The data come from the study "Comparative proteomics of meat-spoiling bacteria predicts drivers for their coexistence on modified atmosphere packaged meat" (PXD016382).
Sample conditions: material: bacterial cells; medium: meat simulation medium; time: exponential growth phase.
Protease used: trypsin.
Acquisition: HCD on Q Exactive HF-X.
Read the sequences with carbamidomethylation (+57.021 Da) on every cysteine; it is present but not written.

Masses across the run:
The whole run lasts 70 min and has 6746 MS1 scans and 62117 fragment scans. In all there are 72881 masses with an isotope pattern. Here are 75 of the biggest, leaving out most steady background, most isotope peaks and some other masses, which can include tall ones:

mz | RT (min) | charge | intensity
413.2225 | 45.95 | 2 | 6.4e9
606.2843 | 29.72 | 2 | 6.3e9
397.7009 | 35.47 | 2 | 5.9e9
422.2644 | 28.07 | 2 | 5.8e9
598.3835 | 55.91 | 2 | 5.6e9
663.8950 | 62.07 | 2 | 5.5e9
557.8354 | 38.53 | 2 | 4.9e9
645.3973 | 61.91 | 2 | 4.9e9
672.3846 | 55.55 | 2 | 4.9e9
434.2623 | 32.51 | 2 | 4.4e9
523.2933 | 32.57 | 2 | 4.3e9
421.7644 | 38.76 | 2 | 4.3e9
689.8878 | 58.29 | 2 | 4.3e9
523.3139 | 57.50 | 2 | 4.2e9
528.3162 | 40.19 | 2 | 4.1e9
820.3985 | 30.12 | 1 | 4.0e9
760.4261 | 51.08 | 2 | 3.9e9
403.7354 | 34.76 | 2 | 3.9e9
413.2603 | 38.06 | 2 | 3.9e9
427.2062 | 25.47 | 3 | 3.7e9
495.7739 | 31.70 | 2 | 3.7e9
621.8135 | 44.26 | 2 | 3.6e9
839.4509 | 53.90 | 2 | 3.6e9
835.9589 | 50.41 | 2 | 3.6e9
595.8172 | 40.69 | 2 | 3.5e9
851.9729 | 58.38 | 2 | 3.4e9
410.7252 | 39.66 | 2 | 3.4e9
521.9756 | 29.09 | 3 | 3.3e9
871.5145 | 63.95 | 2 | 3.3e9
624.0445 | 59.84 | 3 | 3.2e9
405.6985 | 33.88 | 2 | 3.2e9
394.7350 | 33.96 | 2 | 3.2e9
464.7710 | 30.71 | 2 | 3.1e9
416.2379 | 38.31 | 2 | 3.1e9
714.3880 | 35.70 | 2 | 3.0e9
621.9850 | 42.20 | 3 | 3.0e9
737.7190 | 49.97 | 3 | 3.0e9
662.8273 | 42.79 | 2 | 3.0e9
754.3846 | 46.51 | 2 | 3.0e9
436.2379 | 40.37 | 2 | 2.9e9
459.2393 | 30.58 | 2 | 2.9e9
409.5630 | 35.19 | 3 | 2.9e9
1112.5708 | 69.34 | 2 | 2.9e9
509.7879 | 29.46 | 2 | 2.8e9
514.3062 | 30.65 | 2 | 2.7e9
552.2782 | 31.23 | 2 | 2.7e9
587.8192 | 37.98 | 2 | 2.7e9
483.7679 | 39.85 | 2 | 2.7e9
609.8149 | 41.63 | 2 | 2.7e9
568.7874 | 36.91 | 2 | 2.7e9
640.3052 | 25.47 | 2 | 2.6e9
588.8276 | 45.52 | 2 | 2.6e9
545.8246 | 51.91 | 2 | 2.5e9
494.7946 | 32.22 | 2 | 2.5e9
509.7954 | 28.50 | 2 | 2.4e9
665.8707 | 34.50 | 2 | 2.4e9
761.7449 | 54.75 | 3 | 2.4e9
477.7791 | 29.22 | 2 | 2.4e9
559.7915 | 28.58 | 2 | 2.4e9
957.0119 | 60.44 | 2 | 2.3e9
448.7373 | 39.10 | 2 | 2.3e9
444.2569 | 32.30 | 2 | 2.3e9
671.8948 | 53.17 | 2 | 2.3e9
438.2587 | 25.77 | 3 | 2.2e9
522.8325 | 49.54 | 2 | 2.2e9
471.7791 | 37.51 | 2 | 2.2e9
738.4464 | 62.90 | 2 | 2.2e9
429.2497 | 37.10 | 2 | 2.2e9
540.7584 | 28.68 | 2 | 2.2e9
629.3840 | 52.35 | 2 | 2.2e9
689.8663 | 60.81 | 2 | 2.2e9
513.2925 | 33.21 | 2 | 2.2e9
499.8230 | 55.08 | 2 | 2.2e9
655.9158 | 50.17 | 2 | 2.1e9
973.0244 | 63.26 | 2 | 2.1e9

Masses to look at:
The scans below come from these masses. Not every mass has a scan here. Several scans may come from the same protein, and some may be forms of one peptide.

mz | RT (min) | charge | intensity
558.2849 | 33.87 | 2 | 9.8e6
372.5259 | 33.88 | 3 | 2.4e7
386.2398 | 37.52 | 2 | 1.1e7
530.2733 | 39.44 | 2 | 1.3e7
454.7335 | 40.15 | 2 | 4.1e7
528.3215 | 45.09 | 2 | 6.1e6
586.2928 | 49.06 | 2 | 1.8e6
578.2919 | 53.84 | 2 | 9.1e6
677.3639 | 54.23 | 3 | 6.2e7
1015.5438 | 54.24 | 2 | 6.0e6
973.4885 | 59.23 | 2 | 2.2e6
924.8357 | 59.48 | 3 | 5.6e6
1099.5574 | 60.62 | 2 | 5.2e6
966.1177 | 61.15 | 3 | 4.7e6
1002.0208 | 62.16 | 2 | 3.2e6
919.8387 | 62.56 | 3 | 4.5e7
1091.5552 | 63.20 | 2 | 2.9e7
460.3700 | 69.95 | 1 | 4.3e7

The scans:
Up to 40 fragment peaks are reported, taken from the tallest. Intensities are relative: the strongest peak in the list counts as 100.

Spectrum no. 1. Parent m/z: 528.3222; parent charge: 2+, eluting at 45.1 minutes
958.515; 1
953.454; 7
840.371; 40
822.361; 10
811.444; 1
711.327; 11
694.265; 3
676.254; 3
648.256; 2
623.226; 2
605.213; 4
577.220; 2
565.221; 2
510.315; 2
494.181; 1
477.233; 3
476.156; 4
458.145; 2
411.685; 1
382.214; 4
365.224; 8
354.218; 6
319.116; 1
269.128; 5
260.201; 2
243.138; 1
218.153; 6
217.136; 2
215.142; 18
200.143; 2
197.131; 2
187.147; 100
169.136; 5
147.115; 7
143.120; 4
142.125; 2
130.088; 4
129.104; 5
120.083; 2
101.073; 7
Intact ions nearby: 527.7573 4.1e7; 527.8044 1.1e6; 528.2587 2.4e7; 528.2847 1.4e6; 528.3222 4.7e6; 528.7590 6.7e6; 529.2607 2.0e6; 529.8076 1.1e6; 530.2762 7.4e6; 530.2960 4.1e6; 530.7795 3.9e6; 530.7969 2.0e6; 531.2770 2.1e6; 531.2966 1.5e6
Possible sequences: not identified

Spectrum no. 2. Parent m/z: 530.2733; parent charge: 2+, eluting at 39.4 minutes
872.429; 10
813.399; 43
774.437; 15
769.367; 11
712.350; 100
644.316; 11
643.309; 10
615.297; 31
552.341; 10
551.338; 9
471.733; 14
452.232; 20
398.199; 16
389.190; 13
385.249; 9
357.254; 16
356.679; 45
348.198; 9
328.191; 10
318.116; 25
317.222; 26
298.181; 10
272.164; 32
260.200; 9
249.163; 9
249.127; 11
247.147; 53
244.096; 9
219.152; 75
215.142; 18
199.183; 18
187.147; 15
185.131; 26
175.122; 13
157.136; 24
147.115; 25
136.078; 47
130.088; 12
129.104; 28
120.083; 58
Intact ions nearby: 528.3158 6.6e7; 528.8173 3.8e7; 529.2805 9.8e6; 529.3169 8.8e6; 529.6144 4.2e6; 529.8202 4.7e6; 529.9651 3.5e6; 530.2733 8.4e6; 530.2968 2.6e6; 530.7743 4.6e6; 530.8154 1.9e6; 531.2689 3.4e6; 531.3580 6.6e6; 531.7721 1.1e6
Possible sequences: {"VFTPYYNR": "99%"}
Peak identities:
mz,ion
120.083,imm. F
136.078,imm. Y
175.122,y1
219.152,a2
247.147,b2
249.127,int. FT
348.198,b3
356.679,y5++
398.199,y6-H2O++
452.232,y3
471.733,y7-H2O++
615.297,y4
712.350,y5
813.399,y6

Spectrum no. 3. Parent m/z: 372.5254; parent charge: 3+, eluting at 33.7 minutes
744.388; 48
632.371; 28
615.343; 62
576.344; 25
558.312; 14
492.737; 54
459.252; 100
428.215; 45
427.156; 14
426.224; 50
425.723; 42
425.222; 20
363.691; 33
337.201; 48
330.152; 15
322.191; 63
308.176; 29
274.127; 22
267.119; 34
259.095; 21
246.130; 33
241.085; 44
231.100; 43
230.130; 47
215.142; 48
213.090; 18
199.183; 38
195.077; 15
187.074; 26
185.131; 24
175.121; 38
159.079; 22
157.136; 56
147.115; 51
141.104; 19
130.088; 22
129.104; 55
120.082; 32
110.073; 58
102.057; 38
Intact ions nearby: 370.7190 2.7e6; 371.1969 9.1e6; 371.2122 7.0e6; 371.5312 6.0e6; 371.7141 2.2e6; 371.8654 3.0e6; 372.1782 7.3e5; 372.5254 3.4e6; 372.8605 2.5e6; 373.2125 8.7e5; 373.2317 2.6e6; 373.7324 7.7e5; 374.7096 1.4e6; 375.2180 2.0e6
Possible sequences: {"IEEEGVHFR": "99%"}
Peak identities:
mz,ion
102.057,imm. E
110.073,imm. H
120.082,imm. F
159.079,int. EG-CO
175.121,y1
187.074,int. EG
215.142,a2
230.130,y3++
231.100,int. EE-CO
241.085,int. EE-H2O
259.095,int. EE
308.176,y5++
322.191,y2
363.691,y6-H2O++
428.215,y7-H2O++
459.252,y3
492.737,y8-H2O++
615.343,y5
744.388,y6

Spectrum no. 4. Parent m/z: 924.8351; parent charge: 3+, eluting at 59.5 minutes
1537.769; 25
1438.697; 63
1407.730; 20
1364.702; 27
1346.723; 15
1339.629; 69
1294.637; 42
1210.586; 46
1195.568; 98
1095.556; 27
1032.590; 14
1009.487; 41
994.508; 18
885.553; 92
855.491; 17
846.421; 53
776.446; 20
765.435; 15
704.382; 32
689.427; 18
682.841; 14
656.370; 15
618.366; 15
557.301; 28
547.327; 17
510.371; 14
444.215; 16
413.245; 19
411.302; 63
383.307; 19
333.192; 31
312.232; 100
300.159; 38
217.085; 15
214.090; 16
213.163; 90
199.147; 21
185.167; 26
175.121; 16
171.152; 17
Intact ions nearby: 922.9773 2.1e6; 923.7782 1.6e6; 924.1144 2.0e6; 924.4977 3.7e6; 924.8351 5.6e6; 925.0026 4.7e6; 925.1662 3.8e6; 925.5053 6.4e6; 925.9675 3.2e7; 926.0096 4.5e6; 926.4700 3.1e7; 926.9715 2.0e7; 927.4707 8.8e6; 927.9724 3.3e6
Possible sequences: {"LGEIITPHGTFPTPMFM[Oxidation]PVGTLATVK selected as M+1": "55%"}
Peak identities:
mz,ion
300.159,b3
413.245,b4
689.427,y7
704.382,y13++
885.553,y9
1032.590,y10
1346.723,b13-H2O

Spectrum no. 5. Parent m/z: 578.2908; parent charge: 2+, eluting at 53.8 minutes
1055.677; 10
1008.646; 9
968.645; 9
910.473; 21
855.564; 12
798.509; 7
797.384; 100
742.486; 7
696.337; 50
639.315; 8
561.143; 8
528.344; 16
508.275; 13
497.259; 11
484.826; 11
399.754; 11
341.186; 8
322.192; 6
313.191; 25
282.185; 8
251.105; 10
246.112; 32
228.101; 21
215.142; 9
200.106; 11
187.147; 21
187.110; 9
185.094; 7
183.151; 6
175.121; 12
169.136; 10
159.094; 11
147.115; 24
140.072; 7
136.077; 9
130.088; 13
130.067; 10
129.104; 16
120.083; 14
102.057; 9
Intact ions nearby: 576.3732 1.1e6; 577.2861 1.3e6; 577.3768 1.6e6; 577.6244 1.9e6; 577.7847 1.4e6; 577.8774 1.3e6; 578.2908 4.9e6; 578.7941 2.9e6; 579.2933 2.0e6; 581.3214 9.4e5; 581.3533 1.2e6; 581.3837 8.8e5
Possible sequences: {"SGTITGMWFR": "99%"}
Peak identities:
mz,ion
120.083,imm. F
159.094,imm. W
175.121,y1
187.147,int. TI-CO
215.142,int. TI
228.101,b3-H2O
246.112,b3
322.192,y2
341.186,b4-H2O
497.259,y8-H2O++
508.275,y3
639.315,y4
696.337,y5
797.384,y6
910.473,y7

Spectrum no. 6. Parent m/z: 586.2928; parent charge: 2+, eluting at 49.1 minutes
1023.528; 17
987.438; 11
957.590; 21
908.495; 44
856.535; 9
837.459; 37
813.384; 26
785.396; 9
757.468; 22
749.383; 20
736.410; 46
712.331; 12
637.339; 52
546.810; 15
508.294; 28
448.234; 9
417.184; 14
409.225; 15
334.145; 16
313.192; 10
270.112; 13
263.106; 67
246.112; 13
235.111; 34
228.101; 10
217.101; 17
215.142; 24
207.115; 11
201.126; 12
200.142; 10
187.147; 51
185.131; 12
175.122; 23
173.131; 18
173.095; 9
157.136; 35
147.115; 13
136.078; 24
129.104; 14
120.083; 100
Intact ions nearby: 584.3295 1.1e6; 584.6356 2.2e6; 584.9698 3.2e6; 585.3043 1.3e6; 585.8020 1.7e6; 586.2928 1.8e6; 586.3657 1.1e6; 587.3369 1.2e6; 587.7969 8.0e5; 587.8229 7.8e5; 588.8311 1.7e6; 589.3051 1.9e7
Against scan 5, the neutral mass is about 16.00 Da heavier. Recurring here: that scan's b3 and y1. Moved by the same mass: that scan's y5 to 712.331, y6 to 813.384.
Possible sequences: {"SGTITGM[Oxidation]WFR": "90%"}
Peak identities:
mz,ion
120.083,imm. F
175.122,y1
228.101,b3-H2O
246.112,b3
712.331,y5
813.384,y6

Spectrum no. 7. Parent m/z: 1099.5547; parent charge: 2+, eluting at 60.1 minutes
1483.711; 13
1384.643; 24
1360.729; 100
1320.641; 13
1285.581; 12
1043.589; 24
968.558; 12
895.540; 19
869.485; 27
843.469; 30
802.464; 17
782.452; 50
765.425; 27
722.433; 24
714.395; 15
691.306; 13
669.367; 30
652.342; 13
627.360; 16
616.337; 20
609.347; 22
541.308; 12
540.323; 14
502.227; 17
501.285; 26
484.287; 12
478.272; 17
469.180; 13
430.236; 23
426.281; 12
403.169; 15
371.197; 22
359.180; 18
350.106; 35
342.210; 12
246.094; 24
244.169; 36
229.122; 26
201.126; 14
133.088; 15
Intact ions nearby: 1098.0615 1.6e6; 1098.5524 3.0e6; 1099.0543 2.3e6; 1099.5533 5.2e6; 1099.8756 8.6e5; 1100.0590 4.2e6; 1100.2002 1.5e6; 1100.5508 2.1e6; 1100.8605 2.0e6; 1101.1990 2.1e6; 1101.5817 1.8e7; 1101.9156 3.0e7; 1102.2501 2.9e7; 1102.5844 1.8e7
Possible sequences: {"DLISM[Oxidation]DFPGYSIGGLSVGEPK": "90%"}
Peak identities:
mz,ion
201.126,a2
229.122,b2
244.169,y2
342.210,b3
350.106,int. SM[Oxidation]D
430.236,y4
616.337,y6
691.306,b6
843.469,y9
1043.589,y11
1360.729,y14

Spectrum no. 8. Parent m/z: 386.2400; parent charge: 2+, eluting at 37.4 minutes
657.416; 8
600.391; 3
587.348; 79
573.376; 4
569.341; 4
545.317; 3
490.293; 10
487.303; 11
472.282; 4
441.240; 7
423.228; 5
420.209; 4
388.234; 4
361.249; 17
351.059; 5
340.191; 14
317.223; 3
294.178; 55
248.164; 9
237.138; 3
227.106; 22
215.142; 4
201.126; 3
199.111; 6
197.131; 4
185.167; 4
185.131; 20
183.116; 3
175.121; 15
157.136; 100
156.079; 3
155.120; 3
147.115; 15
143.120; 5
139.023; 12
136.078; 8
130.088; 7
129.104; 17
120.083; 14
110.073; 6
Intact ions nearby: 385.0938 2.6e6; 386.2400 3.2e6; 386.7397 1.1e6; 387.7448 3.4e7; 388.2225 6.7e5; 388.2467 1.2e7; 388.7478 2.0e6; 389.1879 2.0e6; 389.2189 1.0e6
Possible sequences: {"AIPELTK": "85%"}
Peak identities:
mz,ion
129.104,y1-H2O
130.088,y1-NH3
147.115,y1
157.136,a2
185.131,b2
197.131,int. LT-H2O
199.111,int. PE-CO
215.142,int. LT
227.106,int. PE
237.138,y4-NH3++
248.164,y2
294.178,y5++
340.191,int. IPE
361.249,y3
441.240,int. PELT
472.282,y4-H2O
490.293,y4
569.341,y5-H2O
587.348,y5

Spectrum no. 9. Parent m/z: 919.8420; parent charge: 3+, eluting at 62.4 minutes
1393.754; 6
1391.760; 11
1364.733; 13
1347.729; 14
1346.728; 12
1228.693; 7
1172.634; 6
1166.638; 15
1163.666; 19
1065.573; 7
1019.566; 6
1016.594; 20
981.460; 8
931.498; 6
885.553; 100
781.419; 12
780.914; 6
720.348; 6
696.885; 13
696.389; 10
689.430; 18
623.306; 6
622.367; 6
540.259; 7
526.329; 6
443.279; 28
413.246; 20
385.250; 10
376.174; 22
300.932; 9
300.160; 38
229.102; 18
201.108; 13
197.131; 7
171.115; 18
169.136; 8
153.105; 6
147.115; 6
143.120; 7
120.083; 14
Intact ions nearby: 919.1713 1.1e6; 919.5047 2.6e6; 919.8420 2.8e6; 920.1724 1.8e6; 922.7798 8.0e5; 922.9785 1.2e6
Possible sequences: {"LGEIITPHGTFPTPMFMPVGTLATVK selected as M+2": "90%"}
Peak identities:
mz,ion
120.083,imm. F
143.120,a2
147.115,y1
153.105,b2-H2O
169.136,int. PV-CO
171.115,b2
197.131,int. PV
201.108,int. PM-CO
229.102,int. PM
300.160,b3
376.174,int. PMF
385.250,a4
413.246,b4
443.279,y9++
526.329,b5
689.430,y7
696.389,y13++
696.885,y13++ 13C
885.553,y9
1016.594,y10
1019.566,b10
1163.666,y11
1166.638,b11
1346.728,b13-H2O
1347.729,b13-H2O 13C
1364.733,b13
1391.760,y13

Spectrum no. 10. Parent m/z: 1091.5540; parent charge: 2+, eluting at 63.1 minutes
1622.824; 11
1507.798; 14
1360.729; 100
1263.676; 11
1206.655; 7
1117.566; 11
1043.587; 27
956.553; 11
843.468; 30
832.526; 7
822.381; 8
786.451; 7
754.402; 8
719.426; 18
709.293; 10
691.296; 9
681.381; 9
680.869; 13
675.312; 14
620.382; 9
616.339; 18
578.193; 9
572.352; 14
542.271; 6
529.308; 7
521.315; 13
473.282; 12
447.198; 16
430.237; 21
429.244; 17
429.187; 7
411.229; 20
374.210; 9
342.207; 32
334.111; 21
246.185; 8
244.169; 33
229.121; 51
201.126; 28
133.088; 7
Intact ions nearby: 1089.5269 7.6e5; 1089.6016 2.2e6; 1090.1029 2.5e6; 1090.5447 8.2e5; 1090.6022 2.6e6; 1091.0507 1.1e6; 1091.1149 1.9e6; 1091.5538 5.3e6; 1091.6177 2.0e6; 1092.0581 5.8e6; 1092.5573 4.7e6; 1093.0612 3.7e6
Against scan 7, this peptide measures about 16.00 Da lighter. Recurring here: scan 7's b2, b3, y2, y4, y6, y9, y11 and y14. Shifted by that mass: that scan's b6 to 675.312.
Possible sequences: {"DLISMDFPGYSIGGLSVGEPK": "99%"}
Peak identities:
mz,ion
201.126,a2
229.121,b2
244.169,y2
334.111,int. SMD
342.207,b3
411.229,b4-H2O
429.244,b4
430.237,y4
447.198,int. ISMD
529.308,y5
542.271,b5-H2O
616.339,y6
675.312,b6
680.869,y14++
754.402,y15++
786.451,y8
822.381,b7
843.468,y9
956.553,y10
1043.587,y11
1206.655,y12
1263.676,y13
1360.729,y14
1507.798,y15
1622.824,y16

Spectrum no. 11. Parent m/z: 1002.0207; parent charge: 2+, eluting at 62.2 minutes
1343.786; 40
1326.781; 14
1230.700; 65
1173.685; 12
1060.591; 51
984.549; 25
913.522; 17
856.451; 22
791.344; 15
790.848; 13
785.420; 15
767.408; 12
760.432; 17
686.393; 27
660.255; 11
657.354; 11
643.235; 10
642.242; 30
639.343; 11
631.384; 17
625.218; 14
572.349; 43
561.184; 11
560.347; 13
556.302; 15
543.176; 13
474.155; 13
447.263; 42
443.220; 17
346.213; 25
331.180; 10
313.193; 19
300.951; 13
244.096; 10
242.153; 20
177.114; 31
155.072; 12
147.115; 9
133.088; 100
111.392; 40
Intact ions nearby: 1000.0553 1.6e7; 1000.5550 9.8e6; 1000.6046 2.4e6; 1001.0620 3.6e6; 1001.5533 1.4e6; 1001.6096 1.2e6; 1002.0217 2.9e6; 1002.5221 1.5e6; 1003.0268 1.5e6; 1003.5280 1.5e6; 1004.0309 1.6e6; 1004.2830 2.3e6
Possible sequences: {"DDNESVIGIFNINPSQLK": "99%"}
Peak identities:
mz,ion
147.115,y1
474.155,b4
543.176,b5-H2O
561.184,b5
572.349,y5
642.242,b6-H2O
643.235,b6-NH3
660.255,b6
686.393,y6
913.522,y8
1060.591,y9
1173.685,y10
1230.700,y11
1343.786,y12

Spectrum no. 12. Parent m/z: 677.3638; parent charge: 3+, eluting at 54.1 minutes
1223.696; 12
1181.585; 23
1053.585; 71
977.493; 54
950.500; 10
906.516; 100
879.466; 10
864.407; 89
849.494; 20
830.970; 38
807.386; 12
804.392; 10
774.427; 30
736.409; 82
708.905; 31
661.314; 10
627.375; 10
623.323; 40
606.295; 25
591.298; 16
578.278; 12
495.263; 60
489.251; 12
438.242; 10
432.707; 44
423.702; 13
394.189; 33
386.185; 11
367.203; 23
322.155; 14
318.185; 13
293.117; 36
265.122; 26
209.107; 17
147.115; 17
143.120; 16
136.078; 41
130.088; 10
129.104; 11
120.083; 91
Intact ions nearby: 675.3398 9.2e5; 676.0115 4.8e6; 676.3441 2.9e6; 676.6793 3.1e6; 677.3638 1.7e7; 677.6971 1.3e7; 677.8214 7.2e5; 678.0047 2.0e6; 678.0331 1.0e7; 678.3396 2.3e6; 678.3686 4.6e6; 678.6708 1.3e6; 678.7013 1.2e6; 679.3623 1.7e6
Possible sequences: {"AHANPSTQGLFGIIQGAGYK": "99%"}
Peak identities:
mz,ion
120.083,imm. F
129.104,y1-H2O
130.088,y1-NH3
136.078,imm. Y
147.115,y1
209.107,b2
318.185,int. GLF
367.203,y3
394.189,b4
423.702,b9-H2O++
432.707,b9++
438.242,y4
489.251,b10++
495.263,y5
578.278,b6
591.298,b12++
606.295,y6-NH3
623.323,y6
661.314,b7-H2O
736.409,y7
807.386,b8
849.494,y8
864.407,b9
906.516,y9
977.493,b10
1053.585,y10
1181.585,b12
1223.696,y12

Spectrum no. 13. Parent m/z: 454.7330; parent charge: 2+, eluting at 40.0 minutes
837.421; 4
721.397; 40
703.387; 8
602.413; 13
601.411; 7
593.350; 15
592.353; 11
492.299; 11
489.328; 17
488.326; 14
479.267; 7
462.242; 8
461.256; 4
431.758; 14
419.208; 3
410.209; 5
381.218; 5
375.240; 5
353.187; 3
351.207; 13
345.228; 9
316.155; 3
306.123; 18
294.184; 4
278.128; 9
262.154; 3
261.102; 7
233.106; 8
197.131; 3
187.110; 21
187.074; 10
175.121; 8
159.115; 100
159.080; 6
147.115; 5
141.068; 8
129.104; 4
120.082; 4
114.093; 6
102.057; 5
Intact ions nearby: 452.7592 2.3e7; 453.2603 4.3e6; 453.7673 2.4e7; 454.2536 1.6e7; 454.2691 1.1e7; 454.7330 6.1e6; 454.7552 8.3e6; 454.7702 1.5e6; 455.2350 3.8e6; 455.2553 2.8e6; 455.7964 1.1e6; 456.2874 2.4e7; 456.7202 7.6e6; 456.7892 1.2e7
Possible sequences: {"ADETFGLR": "99%"}
Peak identities:
mz,ion
102.057,imm. E
120.082,imm. F
159.080,a2
175.121,y1
187.074,b2
345.228,y3
353.187,y6-NH3++
410.209,y7-H2O++
492.299,y4
593.350,y5
837.421,y7
Probable co-eluting peptide: SVEIQGFK (2+, m/z 454.25): y1 147.115, b2 187.110, y2 294.184, b3 316.155, y3 351.207, y4 479.267, y5 592.353, y6 721.397

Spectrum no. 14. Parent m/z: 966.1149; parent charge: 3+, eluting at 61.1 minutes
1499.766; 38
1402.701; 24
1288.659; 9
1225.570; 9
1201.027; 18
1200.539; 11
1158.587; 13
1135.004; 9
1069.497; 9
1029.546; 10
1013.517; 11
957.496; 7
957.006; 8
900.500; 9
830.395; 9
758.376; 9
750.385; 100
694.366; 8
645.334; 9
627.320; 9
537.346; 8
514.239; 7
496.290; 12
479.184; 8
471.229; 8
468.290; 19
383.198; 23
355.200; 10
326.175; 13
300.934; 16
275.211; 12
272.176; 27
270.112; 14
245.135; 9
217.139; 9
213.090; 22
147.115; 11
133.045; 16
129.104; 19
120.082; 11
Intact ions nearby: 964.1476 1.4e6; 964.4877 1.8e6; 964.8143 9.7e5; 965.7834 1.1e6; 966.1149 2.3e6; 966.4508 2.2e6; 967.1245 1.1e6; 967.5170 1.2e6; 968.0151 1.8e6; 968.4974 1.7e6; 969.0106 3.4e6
Possible sequences: {"LGPDIMMSFDECPPFEESFEYVKK selected as M+1": "90%"}
Peak identities:
mz,ion
120.082,imm. F
129.104,y1-H2O
133.045,imm. C(cam)
147.115,y1
213.090,int. PD
217.139,int. IM-CO
245.135,int. IM
270.112,int. GPD
275.211,y2
326.175,int. PDI
355.200,a4
383.198,b4
468.290,a5
471.229,int. PPFE
479.184,int. SFDE
496.290,b5
537.346,y4
627.320,b6
750.385,y12++
758.376,b7
830.395,y13++
900.500,y7
1029.546,y8
1069.497,y17++
1135.004,y18++
1158.587,y9
1200.539,y19++
1402.701,y11
1499.766,y12

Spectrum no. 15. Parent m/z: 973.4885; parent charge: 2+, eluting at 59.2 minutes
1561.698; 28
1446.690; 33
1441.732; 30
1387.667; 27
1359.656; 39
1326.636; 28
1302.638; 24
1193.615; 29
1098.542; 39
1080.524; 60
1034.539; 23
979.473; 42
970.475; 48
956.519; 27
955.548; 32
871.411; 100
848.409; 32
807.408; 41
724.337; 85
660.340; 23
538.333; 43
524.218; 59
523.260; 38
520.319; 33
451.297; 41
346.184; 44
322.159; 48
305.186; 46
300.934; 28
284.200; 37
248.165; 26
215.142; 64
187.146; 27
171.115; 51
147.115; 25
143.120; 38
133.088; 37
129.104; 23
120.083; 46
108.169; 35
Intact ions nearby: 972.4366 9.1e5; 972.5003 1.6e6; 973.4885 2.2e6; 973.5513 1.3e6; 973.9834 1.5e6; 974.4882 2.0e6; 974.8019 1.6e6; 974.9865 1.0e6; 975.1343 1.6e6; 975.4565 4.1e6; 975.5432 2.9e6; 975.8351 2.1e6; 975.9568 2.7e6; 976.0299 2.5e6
Possible sequences: {"GILTDSGGFQVFSLSDM[Oxidation]R": "99%"}
Peak identities:
mz,ion
120.083,imm. F
143.120,a2
171.115,b2
187.146,int. LT-CO
215.142,int. LT
284.200,b3
322.159,y2
524.218,y4
660.340,y6-CH4SO
724.337,y6
807.408,y7-CH4SO
871.411,y7
970.475,y8
1034.539,y9-CH4SO
1080.524,y9-H2O
1098.542,y9
1302.638,y11
1359.656,y12
1446.690,y13

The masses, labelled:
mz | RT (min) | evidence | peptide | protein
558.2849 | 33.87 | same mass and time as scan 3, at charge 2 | IEEEGVHFR | tgt
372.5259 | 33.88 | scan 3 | IEEEGVHFR | tgt
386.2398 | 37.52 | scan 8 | AIPELTK | Deoxyribodipyrimidine photo-lyase (A0A7Z8CZ13)
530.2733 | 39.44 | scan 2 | VFTPYYNR | Deoxyribodipyrimidine photo-lyase (A0A7Z8CZ13)
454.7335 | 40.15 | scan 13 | ADETFGLR | tgt
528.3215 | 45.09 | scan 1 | unknown | -
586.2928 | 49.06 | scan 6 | SGTITGM[Oxidation]WFR | Deoxyribodipyrimidine photo-lyase (A0A7Z8CZ13)
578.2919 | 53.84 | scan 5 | SGTITGMWFR | Deoxyribodipyrimidine photo-lyase (A0A7Z8CZ13)
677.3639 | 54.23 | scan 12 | AHANPSTQGLFGIIQGAGYK | tgt
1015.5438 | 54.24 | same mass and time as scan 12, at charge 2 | AHANPSTQGLFGIIQGAGYK | tgt
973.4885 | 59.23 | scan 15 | GILTDSGGFQVFSLSDM[Oxidation]R | tgt
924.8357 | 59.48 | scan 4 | LGEIITPHGTFPTPMFM[Oxidation]PVGTLATVK selected as M+1 (uncertain) | tgt, if the peptide is right
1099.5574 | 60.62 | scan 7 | DLISM[Oxidation]DFPGYSIGGLSVGEPK | tgt
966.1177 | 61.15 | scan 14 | LGPDIMMSFDECPPFEESFEYVKK selected as M+1 | tgt
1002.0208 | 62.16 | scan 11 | DDNESVIGIFNINPSQLK | Deoxyribodipyrimidine photo-lyase (A0A7Z8CZ13)
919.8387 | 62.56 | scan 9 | LGEIITPHGTFPTPMFMPVGTLATVK selected as M+2 | tgt
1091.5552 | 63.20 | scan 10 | DLISMDFPGYSIGGLSVGEPK | tgt
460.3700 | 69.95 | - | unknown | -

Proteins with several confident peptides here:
- Scans 2, 5, 6, 8 and 11: 4 peptides of Deoxyribodipyrimidine photo-lyase (CKN69_08580, A0A7Z8CZ13). These scans cover residues 2-11, 30-47, 91-97 and 150-157 of its 474 residues.
- Scans 3, 7, 9, 10, 12, 13, 14 and 15: 7 peptides of Queuine tRNA-ribosyltransferase (tgt, A0A2R8A231). These scans cover residues 21-46, 92-109, 111-119, 141-164, 179-198, 207-227 and 327-334 of its 381 residues. Scan 4 may belong here too.